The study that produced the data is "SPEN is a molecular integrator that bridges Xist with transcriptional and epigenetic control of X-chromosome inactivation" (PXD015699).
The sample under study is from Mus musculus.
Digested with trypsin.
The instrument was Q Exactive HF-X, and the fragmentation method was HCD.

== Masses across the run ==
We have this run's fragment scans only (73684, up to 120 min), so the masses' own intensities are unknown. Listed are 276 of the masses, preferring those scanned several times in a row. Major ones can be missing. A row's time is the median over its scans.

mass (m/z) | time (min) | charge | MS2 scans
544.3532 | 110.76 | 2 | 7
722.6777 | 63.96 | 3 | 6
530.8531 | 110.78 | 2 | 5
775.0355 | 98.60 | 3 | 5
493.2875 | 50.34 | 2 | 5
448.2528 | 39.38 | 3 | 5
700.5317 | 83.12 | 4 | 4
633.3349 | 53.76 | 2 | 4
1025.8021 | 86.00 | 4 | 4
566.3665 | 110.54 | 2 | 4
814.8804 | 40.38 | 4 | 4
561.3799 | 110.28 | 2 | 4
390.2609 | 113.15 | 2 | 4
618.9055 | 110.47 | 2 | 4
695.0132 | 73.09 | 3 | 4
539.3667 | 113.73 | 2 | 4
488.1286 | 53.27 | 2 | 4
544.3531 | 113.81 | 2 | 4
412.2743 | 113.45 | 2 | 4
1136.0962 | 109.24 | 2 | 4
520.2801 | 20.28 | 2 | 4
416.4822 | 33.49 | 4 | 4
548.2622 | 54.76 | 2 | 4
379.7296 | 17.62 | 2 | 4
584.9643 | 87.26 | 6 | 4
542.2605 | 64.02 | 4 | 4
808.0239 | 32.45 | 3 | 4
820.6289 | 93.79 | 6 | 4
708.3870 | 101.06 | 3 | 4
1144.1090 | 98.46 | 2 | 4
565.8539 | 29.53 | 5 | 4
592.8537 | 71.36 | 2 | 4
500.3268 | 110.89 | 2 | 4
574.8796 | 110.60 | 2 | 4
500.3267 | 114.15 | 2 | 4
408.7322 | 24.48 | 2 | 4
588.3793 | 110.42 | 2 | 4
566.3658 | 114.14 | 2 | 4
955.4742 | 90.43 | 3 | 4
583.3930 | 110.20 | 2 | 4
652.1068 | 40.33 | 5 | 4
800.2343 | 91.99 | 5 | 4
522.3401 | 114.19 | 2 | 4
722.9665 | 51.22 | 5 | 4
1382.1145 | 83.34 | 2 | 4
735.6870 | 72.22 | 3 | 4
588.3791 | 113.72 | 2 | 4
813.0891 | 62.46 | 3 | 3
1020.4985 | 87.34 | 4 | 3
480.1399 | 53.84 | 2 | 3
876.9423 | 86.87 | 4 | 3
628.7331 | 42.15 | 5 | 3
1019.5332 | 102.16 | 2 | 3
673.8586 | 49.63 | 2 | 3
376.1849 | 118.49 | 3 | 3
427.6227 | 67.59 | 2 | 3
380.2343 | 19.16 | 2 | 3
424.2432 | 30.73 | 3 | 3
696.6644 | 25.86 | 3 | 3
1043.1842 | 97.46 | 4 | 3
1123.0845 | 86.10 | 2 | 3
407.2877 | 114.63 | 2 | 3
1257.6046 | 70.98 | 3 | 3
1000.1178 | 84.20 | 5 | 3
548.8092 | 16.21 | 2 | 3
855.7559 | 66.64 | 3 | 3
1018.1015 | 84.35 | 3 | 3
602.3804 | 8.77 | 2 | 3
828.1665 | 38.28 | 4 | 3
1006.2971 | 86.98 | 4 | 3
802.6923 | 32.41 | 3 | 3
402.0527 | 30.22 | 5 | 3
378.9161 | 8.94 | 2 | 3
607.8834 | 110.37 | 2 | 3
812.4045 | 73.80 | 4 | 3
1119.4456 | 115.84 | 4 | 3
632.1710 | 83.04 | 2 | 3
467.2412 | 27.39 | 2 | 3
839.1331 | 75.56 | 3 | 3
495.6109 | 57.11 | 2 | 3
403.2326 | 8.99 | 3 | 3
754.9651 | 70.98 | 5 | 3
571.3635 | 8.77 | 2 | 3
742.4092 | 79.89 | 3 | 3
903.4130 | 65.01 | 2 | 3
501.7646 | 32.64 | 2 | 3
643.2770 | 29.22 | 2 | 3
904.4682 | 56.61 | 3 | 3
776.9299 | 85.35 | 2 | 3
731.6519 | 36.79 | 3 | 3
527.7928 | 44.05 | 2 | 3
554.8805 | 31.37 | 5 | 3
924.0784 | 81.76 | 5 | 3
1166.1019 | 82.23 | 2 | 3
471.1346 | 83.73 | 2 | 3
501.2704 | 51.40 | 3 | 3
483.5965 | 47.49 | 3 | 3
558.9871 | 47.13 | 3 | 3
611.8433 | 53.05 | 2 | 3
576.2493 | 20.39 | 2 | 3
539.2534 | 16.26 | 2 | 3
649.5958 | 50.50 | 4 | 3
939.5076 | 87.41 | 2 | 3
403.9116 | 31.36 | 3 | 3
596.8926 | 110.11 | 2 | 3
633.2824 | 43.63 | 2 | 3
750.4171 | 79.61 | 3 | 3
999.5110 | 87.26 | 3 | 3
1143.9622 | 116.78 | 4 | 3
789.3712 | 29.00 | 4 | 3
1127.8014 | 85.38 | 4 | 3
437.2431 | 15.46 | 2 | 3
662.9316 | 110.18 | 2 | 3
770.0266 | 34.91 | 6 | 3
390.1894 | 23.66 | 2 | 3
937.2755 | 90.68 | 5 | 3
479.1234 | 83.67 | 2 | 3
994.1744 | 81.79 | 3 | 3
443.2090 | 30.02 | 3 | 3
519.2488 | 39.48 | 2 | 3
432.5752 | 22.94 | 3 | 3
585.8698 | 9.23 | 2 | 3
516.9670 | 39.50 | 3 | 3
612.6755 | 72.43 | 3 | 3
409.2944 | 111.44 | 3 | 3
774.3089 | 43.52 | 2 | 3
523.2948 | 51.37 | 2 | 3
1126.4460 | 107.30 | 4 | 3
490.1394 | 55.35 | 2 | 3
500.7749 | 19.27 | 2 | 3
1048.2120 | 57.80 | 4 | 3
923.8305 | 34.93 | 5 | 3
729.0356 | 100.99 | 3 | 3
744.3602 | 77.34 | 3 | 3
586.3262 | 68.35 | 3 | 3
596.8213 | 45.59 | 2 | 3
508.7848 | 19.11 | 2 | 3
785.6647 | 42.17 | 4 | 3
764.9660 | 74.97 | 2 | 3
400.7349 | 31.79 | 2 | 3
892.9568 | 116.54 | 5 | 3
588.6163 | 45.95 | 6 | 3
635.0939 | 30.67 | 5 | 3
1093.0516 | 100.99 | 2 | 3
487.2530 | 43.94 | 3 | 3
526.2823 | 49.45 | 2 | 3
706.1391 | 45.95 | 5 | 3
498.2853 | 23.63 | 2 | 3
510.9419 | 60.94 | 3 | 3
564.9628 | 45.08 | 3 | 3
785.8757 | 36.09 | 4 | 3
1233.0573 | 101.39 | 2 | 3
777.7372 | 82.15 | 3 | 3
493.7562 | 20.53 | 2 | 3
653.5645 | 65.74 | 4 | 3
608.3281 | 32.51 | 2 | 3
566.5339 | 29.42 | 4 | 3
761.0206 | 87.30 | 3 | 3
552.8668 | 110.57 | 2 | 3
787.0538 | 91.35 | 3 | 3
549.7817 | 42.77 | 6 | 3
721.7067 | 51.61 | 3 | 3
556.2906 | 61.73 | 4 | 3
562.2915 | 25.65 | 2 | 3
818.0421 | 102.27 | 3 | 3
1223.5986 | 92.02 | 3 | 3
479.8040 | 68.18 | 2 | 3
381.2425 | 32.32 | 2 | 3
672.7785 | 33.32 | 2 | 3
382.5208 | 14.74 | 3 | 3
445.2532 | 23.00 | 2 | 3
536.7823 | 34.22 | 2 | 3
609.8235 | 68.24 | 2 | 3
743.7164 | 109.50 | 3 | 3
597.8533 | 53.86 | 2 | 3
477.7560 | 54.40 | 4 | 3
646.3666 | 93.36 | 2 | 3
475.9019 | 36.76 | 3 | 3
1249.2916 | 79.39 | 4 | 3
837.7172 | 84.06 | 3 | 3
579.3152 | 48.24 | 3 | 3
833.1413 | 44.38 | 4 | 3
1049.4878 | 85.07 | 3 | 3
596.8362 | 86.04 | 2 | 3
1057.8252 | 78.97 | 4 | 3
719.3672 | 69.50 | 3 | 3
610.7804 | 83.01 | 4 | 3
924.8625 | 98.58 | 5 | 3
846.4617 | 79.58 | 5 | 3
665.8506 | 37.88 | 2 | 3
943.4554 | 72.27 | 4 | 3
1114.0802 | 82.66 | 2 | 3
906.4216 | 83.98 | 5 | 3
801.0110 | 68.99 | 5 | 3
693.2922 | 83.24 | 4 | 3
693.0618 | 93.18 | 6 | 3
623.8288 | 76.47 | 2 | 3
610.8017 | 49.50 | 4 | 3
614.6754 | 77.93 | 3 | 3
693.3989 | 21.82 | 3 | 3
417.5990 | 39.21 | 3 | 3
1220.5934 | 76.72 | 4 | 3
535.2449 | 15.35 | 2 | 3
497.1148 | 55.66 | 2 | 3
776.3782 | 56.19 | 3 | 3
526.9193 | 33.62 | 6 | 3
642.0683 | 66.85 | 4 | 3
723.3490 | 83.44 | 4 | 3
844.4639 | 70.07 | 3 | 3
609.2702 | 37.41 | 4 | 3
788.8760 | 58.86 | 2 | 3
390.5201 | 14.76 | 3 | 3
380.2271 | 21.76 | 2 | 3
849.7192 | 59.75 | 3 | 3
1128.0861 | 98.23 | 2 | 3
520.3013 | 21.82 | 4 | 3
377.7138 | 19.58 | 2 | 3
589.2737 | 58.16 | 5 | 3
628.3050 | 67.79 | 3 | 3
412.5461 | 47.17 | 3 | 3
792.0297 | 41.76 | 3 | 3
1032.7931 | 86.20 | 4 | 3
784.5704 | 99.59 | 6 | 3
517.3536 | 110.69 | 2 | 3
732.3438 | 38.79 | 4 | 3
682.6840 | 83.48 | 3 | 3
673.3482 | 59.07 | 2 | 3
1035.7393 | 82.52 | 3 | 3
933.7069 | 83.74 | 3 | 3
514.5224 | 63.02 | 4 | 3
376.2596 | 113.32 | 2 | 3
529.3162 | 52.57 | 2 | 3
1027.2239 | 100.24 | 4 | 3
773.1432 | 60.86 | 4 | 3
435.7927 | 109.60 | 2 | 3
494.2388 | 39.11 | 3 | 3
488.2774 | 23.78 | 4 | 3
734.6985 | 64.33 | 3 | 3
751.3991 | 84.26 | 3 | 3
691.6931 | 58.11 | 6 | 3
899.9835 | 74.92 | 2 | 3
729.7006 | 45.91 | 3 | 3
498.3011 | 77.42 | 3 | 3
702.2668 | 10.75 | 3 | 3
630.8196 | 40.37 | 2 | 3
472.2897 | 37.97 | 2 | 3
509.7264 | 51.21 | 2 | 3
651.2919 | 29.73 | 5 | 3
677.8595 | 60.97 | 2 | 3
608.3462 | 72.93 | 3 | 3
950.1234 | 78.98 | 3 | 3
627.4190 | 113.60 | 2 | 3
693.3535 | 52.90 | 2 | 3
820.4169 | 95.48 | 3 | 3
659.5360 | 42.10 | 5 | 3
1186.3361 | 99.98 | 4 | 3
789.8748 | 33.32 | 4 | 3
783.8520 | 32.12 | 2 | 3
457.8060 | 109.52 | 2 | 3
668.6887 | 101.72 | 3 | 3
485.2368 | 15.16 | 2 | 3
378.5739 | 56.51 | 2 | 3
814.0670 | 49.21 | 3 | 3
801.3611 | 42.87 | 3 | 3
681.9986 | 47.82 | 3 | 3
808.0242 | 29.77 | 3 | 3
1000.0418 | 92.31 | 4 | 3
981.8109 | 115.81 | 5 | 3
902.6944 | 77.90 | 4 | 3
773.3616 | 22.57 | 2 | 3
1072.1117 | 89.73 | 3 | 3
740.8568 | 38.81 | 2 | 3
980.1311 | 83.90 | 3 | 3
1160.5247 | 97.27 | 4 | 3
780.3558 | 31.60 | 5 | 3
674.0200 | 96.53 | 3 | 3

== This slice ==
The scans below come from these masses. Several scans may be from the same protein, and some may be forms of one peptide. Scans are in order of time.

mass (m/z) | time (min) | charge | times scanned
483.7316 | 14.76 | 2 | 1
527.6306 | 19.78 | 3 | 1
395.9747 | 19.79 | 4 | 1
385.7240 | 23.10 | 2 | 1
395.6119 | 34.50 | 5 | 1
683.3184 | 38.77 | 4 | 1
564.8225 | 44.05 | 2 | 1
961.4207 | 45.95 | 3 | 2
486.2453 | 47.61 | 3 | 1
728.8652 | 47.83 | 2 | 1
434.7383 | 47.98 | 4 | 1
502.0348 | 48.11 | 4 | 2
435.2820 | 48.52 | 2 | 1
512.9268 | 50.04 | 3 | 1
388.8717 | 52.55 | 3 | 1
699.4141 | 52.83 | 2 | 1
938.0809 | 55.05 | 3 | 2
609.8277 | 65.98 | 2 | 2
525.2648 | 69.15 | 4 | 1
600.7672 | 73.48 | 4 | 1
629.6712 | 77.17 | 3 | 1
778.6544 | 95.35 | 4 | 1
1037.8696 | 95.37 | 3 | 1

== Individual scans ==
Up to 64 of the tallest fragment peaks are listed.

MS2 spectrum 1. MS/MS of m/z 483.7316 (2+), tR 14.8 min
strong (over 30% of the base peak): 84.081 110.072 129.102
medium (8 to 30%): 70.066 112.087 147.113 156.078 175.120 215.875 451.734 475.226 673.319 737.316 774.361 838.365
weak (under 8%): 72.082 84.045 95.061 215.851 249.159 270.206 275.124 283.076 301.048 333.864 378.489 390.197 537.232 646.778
Peaks accounted for: E-H2O immonium 84.045, K-NH3 immonium 84.081, y1-H2O 129.102, y1 147.113, y3 390.197, p-CH4SO^2 451.734, p-NH3^2 475.226, y4 537.232, y6-CH4SO 673.319, y6 737.316, y7-CH4SO 774.361, y7 838.365
Matches:
- KTAEM[Oxidation]NEK (99%)
Protein: SWI/SNF-related matrix-associated actin-dependent regulator of chromatin subfamily A member 5 (Smarca5, Q91ZW3)

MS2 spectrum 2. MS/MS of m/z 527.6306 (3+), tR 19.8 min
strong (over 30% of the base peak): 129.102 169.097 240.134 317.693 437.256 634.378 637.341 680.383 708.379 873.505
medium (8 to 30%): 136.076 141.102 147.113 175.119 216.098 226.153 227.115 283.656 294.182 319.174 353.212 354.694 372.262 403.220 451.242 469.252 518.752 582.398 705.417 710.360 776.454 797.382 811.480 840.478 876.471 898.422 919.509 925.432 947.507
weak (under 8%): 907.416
Peaks accounted for: y1-H2O 129.102, int(PA-CO) 141.102, y1 147.113, int(PA) 169.097, y2-H2O 226.153, int(PAA) 240.134, b5^2 283.656, y5^2 317.693, b6^2 319.174, y6^2 353.212, b7^2 354.694, b8^2 403.220, y8^2 437.256, b4-H2O 451.242, b4 469.252, y5 634.378, b6 637.341, a7 680.383, y6 705.417, b7 708.379, y7 776.454, y8 873.505, b9 876.471, a10 919.509, b10 947.507
Matches:
- RQPSPAAPAAPHRPK (99%)
Protein: Zinc finger protein 48 (Znf48, Q3US17)

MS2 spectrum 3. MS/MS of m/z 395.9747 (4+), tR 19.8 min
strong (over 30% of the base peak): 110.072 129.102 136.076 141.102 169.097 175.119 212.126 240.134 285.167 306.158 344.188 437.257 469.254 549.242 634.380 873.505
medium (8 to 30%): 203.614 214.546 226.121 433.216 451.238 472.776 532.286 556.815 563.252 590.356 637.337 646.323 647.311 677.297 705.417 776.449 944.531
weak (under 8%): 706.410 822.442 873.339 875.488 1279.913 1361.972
The same neutral mass as scan 2, in a different charge state and at about the same time. Shared peaks include scan 2's b4, b6, y5, y6, y7, y8 and y8^2.
Peaks accounted for: H immonium 110.072, y1-H2O 129.102, int(PA-CO) 141.102, int(PA) 169.097, b4-H2O^2 226.121, int(PAA) 240.134, b2 285.167, int(APH) 306.158, y8^2 437.257, b4-H2O 451.238, b4 469.254, y9^2 472.776, y11^2 556.815, y5 634.380, b6 637.337, y6 705.417, y7 776.449, y8 873.505
Matches:
- RQPSPAAPAAPHRPK (99%)
Protein: Zinc finger protein 48 (Znf48, Q3US17)

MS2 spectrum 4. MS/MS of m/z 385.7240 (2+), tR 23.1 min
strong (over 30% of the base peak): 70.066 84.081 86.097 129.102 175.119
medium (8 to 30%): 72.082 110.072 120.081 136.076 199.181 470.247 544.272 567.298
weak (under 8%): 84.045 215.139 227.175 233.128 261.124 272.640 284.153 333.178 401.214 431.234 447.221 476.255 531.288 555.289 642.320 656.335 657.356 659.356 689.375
Peaks accounted for: P immonium 70.066, E-H2O immonium 84.045, K-NH3 immonium 84.081, L/I immonium 86.097, y1-H2O 129.102, a2 199.181, b2 227.175, y5^2 272.640, y3 333.178, y4 447.221, y5 544.272, y6 657.356
Matches:
- ILPNGEK (95%)
Protein: Zinc finger MYM-type protein 5 (Zmym5, Q3U2E2)

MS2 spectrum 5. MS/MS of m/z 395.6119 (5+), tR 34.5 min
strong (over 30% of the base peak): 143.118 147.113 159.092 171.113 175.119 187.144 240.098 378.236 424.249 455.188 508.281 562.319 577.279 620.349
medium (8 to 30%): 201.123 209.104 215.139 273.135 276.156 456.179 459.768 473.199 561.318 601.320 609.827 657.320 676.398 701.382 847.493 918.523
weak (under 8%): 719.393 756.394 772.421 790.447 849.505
Peaks accounted for: y1 147.113, W immonium 159.092, b2-NH3 240.098, y8^2 424.249, b4-H2O 455.188, y9^2 459.768, b4 473.199, y11-NH3^2 601.320, y11^2 609.827, b6 657.320, b7 756.394, y8 847.493, y9 918.523
Matches:
- QQTDIAVNWAGGLHHAKK (90%)
Protein: Histone deacetylase 1 (Hdac1, O09106)

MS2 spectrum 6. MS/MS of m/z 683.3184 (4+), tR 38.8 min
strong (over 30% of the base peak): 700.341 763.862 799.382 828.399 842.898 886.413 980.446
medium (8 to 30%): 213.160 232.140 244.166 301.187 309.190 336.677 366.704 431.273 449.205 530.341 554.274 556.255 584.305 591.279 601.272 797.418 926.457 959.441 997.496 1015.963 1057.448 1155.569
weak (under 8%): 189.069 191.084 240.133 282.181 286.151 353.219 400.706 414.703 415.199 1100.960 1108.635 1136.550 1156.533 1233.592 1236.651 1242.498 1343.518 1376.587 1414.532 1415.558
Peaks accounted for: no ion series assigned
Matches: unassigned

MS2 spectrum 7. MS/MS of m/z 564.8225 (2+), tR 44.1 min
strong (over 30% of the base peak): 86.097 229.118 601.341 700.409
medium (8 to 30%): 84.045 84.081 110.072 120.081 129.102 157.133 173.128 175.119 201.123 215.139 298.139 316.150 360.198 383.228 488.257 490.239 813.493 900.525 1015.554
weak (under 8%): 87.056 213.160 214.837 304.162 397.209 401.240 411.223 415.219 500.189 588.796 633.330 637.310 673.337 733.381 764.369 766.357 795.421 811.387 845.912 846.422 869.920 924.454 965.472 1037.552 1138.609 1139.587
Peaks accounted for: Q-NH3 immonium 84.045, L/I immonium 86.097, y1 175.119, a2 201.123, int(IV) 213.160, b2 229.118, b3-H2O 298.139, b3 316.150, y3 360.198, b4-H2O 411.223, int(DSIV) 415.219, y4 488.257, y5 601.341, y6 700.409, y7 813.493, y8 900.525, y9 1015.554
Matches:
- LDSIVIQQGR (99%)
Protein: SWI/SNF-related matrix-associated actin-dependent regulator of chromatin subfamily A member 5 (Smarca5, Q91ZW3) (or a close relative)

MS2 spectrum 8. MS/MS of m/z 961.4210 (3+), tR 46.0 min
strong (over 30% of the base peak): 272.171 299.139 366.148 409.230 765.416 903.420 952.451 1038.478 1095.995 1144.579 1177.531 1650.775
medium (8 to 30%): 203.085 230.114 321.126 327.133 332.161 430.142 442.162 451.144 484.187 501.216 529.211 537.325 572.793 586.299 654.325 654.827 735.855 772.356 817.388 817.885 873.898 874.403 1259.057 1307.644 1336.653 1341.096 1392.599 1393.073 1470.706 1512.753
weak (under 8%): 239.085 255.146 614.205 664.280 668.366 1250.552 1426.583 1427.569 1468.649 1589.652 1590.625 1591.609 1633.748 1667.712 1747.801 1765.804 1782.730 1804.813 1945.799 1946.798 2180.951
Peaks accounted for: b2 203.085, int(YY-CO) 299.139, int(YY) 327.133, b3 366.148, y3 409.230, int(CYY) 430.142, int(YYD) 442.162, int(YDGD) 451.144, a4 501.216, b4 529.211, y4 537.325, y10^2 572.793, y11^2 654.325, y11^2+i 654.827, y5 668.366, y12^2 735.855, y6 765.416, y13^2 817.388, y13^2+i 817.885, y14^2 874.403, y16^2 952.451, y18^2 1038.478, y19^2 1095.995, y10 1144.579, y20^2 1177.531, y21-NH3^2 1250.552, y21^2 1259.057, y11 1307.644, y12 1470.706, y14 1747.801
Matches:
- VCYYYDGDVGNYYYGQGHPMKPHR (98%)
Protein: Histone deacetylase 1 (Hdac1, O09106)

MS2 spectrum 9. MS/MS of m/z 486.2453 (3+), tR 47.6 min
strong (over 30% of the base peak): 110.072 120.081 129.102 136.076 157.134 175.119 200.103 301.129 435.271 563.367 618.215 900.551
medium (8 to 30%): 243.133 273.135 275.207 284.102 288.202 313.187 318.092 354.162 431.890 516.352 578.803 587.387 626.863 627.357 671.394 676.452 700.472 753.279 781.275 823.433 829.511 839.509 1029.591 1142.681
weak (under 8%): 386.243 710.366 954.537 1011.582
Peaks accounted for: H immonium 110.072, F immonium 120.081, Y immonium 136.076, y1 175.119, a2 273.135, y2 288.202, b2 301.129, int(SDD) 318.092, y10^3 431.890, y3 435.271, y4 563.367, y9^2 578.803, b5 618.215, y5 676.452, a6 753.279, b6 781.275, y6 839.509, y7 954.537
Matches:
- YHSDDYIKFLR (99%)
Protein: Histone deacetylase 1 (Hdac1, O09106)
Probable second peptide in the scan: IAQLEAELALQKK, 3+, precursor 485.62. Ions: y2 275.207, b3 313.187, y4 516.352, y5 587.387, y6 700.472, y7 829.511, y8 900.551, y9 1029.591, y10 1142.681

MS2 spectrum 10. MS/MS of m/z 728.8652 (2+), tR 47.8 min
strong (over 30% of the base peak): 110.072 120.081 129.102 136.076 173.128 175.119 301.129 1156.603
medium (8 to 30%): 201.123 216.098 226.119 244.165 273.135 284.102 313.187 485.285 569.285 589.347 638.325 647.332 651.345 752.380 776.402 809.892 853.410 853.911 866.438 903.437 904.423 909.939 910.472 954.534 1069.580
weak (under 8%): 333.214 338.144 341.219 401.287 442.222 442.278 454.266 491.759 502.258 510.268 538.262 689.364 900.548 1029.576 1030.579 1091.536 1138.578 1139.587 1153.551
Same neutral mass as scan 9, at another charge and at about the same time. The peaks in common include scan 9's b2, y1 and y7.
Peaks accounted for: H immonium 110.072, F immonium 120.081, Y immonium 136.076, y1 175.119, a2 273.135, b2 301.129, y10-H2O^2 638.325, y10^2 647.332, y7 954.534, y8 1069.580, y9-H2O 1138.578, y9-NH3 1139.587, y9 1156.603
Matches:
- YHSDDYIKFLR (99%)
Protein: Histone deacetylase 1 (Hdac1, O09106)

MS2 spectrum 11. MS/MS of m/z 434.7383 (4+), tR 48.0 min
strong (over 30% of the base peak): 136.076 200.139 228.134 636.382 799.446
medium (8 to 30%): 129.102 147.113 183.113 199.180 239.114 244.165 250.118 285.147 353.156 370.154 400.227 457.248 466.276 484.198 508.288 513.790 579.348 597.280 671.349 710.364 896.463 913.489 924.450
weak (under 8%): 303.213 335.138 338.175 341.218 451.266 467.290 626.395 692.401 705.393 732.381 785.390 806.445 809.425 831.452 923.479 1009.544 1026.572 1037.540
Peaks accounted for: y1-H2O 129.102, Y immonium 136.076, y1 147.113, int(NL-CO) 200.139, int(NL) 228.134, int(TH) 239.114, y2 303.213, int(NYG) 335.138, int(NLL) 341.218, int(THN) 353.156, b3 370.154, y6^2 400.227, y7^2 457.248, y3 466.276, b4 484.198, y8^2 513.790, b5 597.280, y5 636.382, b6 710.364, y6 799.446, y7-NH3 896.463, y7 913.489, y8-NH3 1009.544, y8 1026.572
Matches:
- MTHNLLLNYGLYRK (99%)
Protein: Histone deacetylase 1 (Hdac1, O09106) (or a close relative)

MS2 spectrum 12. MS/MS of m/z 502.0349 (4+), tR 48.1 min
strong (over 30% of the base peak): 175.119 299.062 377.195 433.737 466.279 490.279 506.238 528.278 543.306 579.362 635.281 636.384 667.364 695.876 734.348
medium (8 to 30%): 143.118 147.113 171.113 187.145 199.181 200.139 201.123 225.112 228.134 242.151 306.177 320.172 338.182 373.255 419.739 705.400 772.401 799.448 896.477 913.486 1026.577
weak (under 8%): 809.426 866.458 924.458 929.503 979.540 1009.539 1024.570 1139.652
Relative to scan 11, the neutral mass is about 269.19 Da heavier. Recurring here: that scan's y1, y3, y5, y6, y7 and y8. Moved by the same mass: that scan's b5 to 866.458 (b7 here), b6 to 979.540 (b8 here).
Peaks accounted for: int(GL-CO) 143.118, y1 147.113, int(GL) 171.113, int(NL-CO) 200.139, b3^2 201.123, int(NL) 228.134, b5^2 320.172, b6^2 377.195, b7^2 433.737, y3 466.279, b8^2 490.279, y4 579.362, y5 636.384, y6 799.448, b7 866.458, y7-NH3 896.477, y7 913.486, b8 979.540, y8-NH3 1009.539, y8 1026.577, y9 1139.652
Matches:
- IRMTHNLLLNYGLYRK (99%)
Protein: Histone deacetylase 1 (Hdac1, O09106) (or a close relative)

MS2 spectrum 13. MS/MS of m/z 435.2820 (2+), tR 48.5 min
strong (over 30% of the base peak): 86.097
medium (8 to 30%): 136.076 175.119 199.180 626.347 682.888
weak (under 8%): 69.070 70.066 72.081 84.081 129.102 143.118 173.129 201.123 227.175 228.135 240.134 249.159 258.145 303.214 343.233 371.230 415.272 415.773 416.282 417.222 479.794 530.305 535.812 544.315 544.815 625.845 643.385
Peaks accounted for: L/I immonium 86.097, y1 175.119, a2 199.180, b2 227.175, y3 417.222, y4 530.305, y5 643.385
Matches:
- LLLLQNR (90%)
Protein: Zinc finger MYM-type protein 5 (Zmym5, Q3U2E2)

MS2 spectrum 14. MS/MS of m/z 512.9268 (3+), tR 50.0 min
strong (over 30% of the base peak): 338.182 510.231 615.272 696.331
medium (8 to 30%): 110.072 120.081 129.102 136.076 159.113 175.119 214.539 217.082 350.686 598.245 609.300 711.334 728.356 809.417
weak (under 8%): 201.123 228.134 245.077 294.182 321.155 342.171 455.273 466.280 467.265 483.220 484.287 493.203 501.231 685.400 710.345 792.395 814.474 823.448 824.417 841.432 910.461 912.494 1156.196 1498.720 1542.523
Peaks accounted for: Y immonium 136.076, y1 175.119, int(LS) 201.123, a2 217.082, int(NL) 228.134, b2 245.077, y2-NH3 321.155, y2 338.182, b4-H2O 483.220, int(KQNL) 484.287, y4-NH3 493.203, b4 501.231, y4 510.231, b5-NH3 598.245, y5 609.300, b5 615.272, y6 696.331, b6-H2O 710.345, b6-NH3 711.334, b6 728.356, y7-NH3 792.395, y7 809.417, b7-NH3 824.417, b8-H2O 910.461
Matches:
- DEKQNLLSVGDYR (99%)
Protein: SWI/SNF-related matrix-associated actin-dependent regulator of chromatin subfamily A member 5 (Smarca5, Q91ZW3)

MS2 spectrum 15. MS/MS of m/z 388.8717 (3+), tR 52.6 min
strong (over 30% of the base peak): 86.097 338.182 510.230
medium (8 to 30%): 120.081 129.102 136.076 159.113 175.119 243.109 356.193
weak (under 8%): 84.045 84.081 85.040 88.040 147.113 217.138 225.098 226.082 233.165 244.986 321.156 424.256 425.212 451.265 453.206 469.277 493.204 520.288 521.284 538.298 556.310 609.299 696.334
Against scan 14, the neutral mass is about 372.17 Da lighter. Recurring here: that scan's y1, y2, y4, y5 and y6. Shifted by that mass: scan 14's b5 to 243.109 (b2 here), b6 to 356.193 (b3 here).
Peaks accounted for: Q-NH3 immonium 84.045, L/I immonium 86.097, D immonium 88.040, Y immonium 136.076, y1 175.119, b2-H2O 225.098, b2-NH3 226.082, b2 243.109, y2-NH3 321.156, y2 338.182, b3 356.193, b4-H2O 451.265, y3 453.206, b4 469.277, y4-NH3 493.204, y4 510.230, b5-H2O 538.298, b5 556.310, y5 609.299, y6 696.334
Matches:
- QNLLSVGDYR (99%)
Protein: SWI/SNF-related matrix-associated actin-dependent regulator of chromatin subfamily A member 5 (Smarca5, Q91ZW3)

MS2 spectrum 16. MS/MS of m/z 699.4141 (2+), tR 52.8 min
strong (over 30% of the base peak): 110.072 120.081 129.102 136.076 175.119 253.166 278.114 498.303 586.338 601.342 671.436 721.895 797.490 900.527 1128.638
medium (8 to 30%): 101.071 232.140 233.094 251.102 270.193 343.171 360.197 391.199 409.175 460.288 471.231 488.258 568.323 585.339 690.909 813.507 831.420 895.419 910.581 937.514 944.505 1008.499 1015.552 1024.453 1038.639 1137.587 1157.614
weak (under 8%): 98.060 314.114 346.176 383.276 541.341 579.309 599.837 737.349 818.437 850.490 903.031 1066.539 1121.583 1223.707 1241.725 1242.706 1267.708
Compared with scan 7, the neutral mass is about 269.18 Da heavier. Shared peaks include that scan's y1, y3, y4, y5, y8 and y9. Shifted by that mass: scan 7's b2 to 498.303 (b4 here), b3 to 585.339 (b5 here).
Peaks accounted for: Q immonium 101.071, y1 175.119, y2 232.140, b2-NH3 253.166, b2 270.193, y3-NH3 343.171, y3 360.197, b3 383.276, y4-NH3 471.231, y4 488.258, b4 498.303, b5 585.339, y5 601.342, p-NH3^2 690.909, b7 797.490, y8 900.527, b8 910.581, y9 1015.552, b9 1038.639, y10 1128.638, b11 1223.707, y11-NH3 1267.708
Matches:
- LRLDSIVIQQGR (99%)
Protein: SWI/SNF-related matrix-associated actin-dependent regulator of chromatin subfamily A member 5 (Smarca5, Q91ZW3) (or a close relative)

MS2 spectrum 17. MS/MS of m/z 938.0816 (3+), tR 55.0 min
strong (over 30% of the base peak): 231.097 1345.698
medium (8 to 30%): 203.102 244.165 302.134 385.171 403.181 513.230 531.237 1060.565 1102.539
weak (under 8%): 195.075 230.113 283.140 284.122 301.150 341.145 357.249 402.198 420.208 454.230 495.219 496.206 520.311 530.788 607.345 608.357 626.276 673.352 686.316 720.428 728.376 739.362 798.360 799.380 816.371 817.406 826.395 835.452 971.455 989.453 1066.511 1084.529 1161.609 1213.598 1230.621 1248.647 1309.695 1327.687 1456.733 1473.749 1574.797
Peaks accounted for: no ion series assigned
Matches: unknown
Several fragments fit a peptide of similar m/z: TEATQPSTPQDISYLPK, 2+, precursor 938.47. Ions: b2 231.097, y2 244.165, b3 302.134, y3 357.249, b4 403.181, y4 520.311, y5 607.345, y6 720.428, b8 816.371, y7 835.452, y9 1060.565, y10 1161.609, y11 1248.647, y12 1345.698, y13 1473.749, y14 1574.797

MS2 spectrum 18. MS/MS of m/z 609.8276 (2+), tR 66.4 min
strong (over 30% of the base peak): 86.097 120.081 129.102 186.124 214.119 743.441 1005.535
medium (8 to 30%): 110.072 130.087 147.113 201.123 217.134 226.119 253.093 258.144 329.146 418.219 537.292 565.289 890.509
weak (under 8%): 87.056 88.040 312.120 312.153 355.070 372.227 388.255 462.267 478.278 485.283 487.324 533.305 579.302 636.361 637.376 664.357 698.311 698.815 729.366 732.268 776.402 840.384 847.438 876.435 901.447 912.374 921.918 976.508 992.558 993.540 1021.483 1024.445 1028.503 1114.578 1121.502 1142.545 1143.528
Peaks accounted for: L/I immonium 86.097, a1 87.056, D immonium 88.040, F immonium 120.081, a2 186.124, int(SL) 201.123, b2 214.119, b3-NH3 312.120, b3 329.146, y7^2 372.227, y4 462.267, y5 533.305, y7 743.441, y8 890.509, y9 1005.535
Matches:
- NVDFPIASLSR (99%)
Protein: Zinc finger MYM-type protein 5 (Zmym5, Q3U2E2)

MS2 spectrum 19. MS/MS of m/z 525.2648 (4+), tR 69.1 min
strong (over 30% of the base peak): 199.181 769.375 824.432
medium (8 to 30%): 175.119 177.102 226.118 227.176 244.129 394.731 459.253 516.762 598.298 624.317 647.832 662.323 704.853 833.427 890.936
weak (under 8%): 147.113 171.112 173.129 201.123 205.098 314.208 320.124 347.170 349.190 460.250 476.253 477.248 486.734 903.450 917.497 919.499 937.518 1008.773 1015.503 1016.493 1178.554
Peaks accounted for: b2 171.112, y1 175.119, int(GF-CO) 177.102, int(GF) 205.098, int(DK) 244.129, int(GFD) 320.124, y6^2 394.731, y7^2 459.253, y8^2 516.762, y9^2 598.298, y10^2 647.832, y16^3 662.323, y11^2 704.853, y12^2 769.375, y13^2 833.427, y14^2 890.936, b8 903.450, y7 917.497, y8-NH3 1015.503, y9-NH3 1178.554
Matches:
- LGFDKENVYDELRQCIR (99%)
Protein: SWI/SNF-related matrix-associated actin-dependent regulator of chromatin subfamily A member 5 (Smarca5, Q91ZW3)
Probable second peptide in the scan: LISLFQAMK, 2+, precursor 525.80. Ions: y1 147.113, b2 227.176, b3 314.208, y3 349.190, y4 477.248, y5 624.317, y7 824.432, y8 937.518

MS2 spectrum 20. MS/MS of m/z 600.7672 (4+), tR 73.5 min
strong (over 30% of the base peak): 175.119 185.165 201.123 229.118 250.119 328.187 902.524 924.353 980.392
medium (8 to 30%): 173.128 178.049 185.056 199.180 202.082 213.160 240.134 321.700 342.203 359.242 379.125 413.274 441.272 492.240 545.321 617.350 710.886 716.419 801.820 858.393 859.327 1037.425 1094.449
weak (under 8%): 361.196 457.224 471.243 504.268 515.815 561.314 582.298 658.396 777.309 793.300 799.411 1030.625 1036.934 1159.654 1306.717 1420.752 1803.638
Peaks accounted for: y1 175.119, a2 185.165, b2 213.160, b3 328.187, int(LDI) 342.203, a4 413.274, b4 441.272, int(DILE) 471.243, y11-NH3^2 793.300, y11^2 801.820, y12^2 859.327, y14^2 980.392, y15^2 1036.934, y16^2 1094.449
Matches:
- VLDILEDYCM[Oxidation]WRNYEYCR (90%)
Protein: SWI/SNF-related matrix-associated actin-dependent regulator of chromatin subfamily A member 5 (Smarca5, Q91ZW3)
Probable second peptide in the scan: TRQLDEDLLVLDELK, 3+, precursor 600.66. Ions: y4 504.268, y5 617.350, y6 716.419, b7 858.393

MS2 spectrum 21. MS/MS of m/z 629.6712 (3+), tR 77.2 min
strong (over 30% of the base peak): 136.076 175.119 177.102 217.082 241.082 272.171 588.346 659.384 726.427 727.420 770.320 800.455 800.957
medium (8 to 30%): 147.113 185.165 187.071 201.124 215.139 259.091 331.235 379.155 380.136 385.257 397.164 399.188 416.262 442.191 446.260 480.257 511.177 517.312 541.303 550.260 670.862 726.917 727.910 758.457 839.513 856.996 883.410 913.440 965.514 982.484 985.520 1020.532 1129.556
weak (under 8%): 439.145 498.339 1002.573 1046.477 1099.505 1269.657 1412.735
Peaks accounted for: y1 175.119, a2 185.165, y3 416.262, int(EQPS) 442.191, y4 517.312, b5 541.303, y5 588.346, y6 659.384, y7 758.457, b10 982.484, b11 1129.556
Matches:
- VLAEQPSAADFVAATLQR (99%)
Protein: Rho GTPase-activating protein 32 (Arhgap32, Q811P8)

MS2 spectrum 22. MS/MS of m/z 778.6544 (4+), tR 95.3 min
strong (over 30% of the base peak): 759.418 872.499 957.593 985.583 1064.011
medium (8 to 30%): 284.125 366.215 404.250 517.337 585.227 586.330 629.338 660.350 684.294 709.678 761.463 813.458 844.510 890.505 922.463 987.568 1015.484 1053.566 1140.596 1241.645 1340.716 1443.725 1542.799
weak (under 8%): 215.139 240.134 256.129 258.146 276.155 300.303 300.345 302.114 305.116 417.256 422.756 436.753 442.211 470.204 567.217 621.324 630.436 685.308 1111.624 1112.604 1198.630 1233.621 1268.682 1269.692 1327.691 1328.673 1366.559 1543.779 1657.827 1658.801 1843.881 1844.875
Peaks accounted for: y2-H2O 258.146, y2 276.155, int(PGE) 284.125, int(WD) 302.114, y3 404.250, b8^2 436.753, int(PGEW) 470.204, y4 517.337, int(PGEWD) 585.227, y10^2 621.324, b6 660.350, y18^3 709.678, b7 759.418, y6 761.463, a8 844.510, b8 872.499, y7 890.505, y15^2 922.463, a9 957.593, b9 985.583, y17^2 1015.484, y8 1053.566, y18^2 1064.011, y9 1140.596, y10 1241.645, b12 1268.682, b12+i 1269.692, y11 1340.716, y12 1443.725, y13 1542.799, y14 1657.827, y15 1843.881, y15+i 1844.875
Matches:
- AAFVRDVLLPGEWDVCVTSYEMLIKEK (99%)
Protein: SWI/SNF-related matrix-associated actin-dependent regulator of chromatin subfamily A member 5 (Smarca5, Q91ZW3)

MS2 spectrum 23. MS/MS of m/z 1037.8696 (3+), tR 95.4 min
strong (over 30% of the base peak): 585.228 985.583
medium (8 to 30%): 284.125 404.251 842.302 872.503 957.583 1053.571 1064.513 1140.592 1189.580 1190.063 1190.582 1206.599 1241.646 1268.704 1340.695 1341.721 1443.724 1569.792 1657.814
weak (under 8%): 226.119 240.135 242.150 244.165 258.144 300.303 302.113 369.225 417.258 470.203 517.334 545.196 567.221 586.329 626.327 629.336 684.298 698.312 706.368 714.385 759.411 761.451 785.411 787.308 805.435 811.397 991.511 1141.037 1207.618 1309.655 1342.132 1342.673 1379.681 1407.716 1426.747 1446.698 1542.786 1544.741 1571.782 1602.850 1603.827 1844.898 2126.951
Same neutral mass as scan 22, in a different charge state and at about the same time. Shared peaks include that scan's y6, y8, y9, y10, y11, y12, y13 and y14.
Peaks accounted for: y2-H2O 258.144, int(PGE) 284.125, int(WD) 302.113, y3 404.251, int(PGEW) 470.203, y4 517.334, int(PGEWD) 585.228, int(PGEWDV) 684.298, b7 759.411, y6 761.451, b14^2 785.411, b8 872.503, a9 957.583, b9 985.583, y8 1053.571, y9 1140.592, y10 1241.646, b12 1268.704, y11 1340.695, y12 1443.724, y13 1542.786, b14 1569.792, y14 1657.814
Matches:
- AAFVRDVLLPGEWDVCVTSYEMLIKEK (99%)
Protein: SWI/SNF-related matrix-associated actin-dependent regulator of chromatin subfamily A member 5 (Smarca5, Q91ZW3)

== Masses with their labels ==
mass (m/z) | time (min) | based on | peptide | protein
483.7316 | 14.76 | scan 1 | KTAEM[Oxidation]NEK | Smarca5
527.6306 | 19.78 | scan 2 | RQPSPAAPAAPHRPK | Znf48
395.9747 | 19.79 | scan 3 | RQPSPAAPAAPHRPK | Znf48
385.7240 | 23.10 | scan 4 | ILPNGEK | Zmym5
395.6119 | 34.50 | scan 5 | QQTDIAVNWAGGLHHAKK | Hdac1
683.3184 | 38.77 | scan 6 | unassigned | -
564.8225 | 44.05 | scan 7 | LDSIVIQQGR | Smarca5 (or a close relative)
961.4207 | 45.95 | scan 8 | VCYYYDGDVGNYYYGQGHPMKPHR | Hdac1
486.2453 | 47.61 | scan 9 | YHSDDYIKFLR | Hdac1
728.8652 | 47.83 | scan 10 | YHSDDYIKFLR | Hdac1
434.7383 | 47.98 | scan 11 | MTHNLLLNYGLYRK | Hdac1 (or a close relative)
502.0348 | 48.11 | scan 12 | IRMTHNLLLNYGLYRK | Hdac1 (or a close relative)
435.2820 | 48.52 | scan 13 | LLLLQNR | Zmym5
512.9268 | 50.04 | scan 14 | DEKQNLLSVGDYR | Smarca5
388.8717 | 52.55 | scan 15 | QNLLSVGDYR | Smarca5
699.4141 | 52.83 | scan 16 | LRLDSIVIQQGR | Smarca5 (or a close relative)
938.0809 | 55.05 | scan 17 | unassigned | -
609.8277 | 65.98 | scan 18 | NVDFPIASLSR | Zmym5
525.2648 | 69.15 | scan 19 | LGFDKENVYDELRQCIR | Smarca5
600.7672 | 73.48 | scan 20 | VLDILEDYCM[Oxidation]WRNYEYCR | Smarca5
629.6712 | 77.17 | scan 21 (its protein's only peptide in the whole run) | VLAEQPSAADFVAATLQR | Arhgap32 (rests on one peptide)
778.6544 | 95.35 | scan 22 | AAFVRDVLLPGEWDVCVTSYEMLIKEK | Smarca5
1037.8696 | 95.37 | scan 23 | AAFVRDVLLPGEWDVCVTSYEMLIKEK | Smarca5

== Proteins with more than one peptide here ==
- Scans 1, 7, 14, 15, 16, 19, 20, 22 and 23: 8 peptides of SWI/SNF-related matrix-associated actin-dependent regulator of chromatin subfamily A member 5 (Smarca5, Q91ZW3). These scans cover residues 129-141, 267-293, 510-527, 624-635, 683-690 and 961-977 of its 1051 residues. 2 of the peptides could also come from a close relative.
- Scans 4, 13 and 18: 3 peptides of Zinc finger MYM-type protein 5 (Zmym5, Q3U2E2). These scans cover residues 123-133, 391-397 and 532-538 of its 627 residues.
- Scans 5, 8, 9, 10, 11 and 12: 5 peptides of Histone deacetylase 1 (Hdac1, O09106). These scans cover residues 11-50, 67-77 and 127-144 of its 482 residues. 2 of the peptides could also come from a close relative.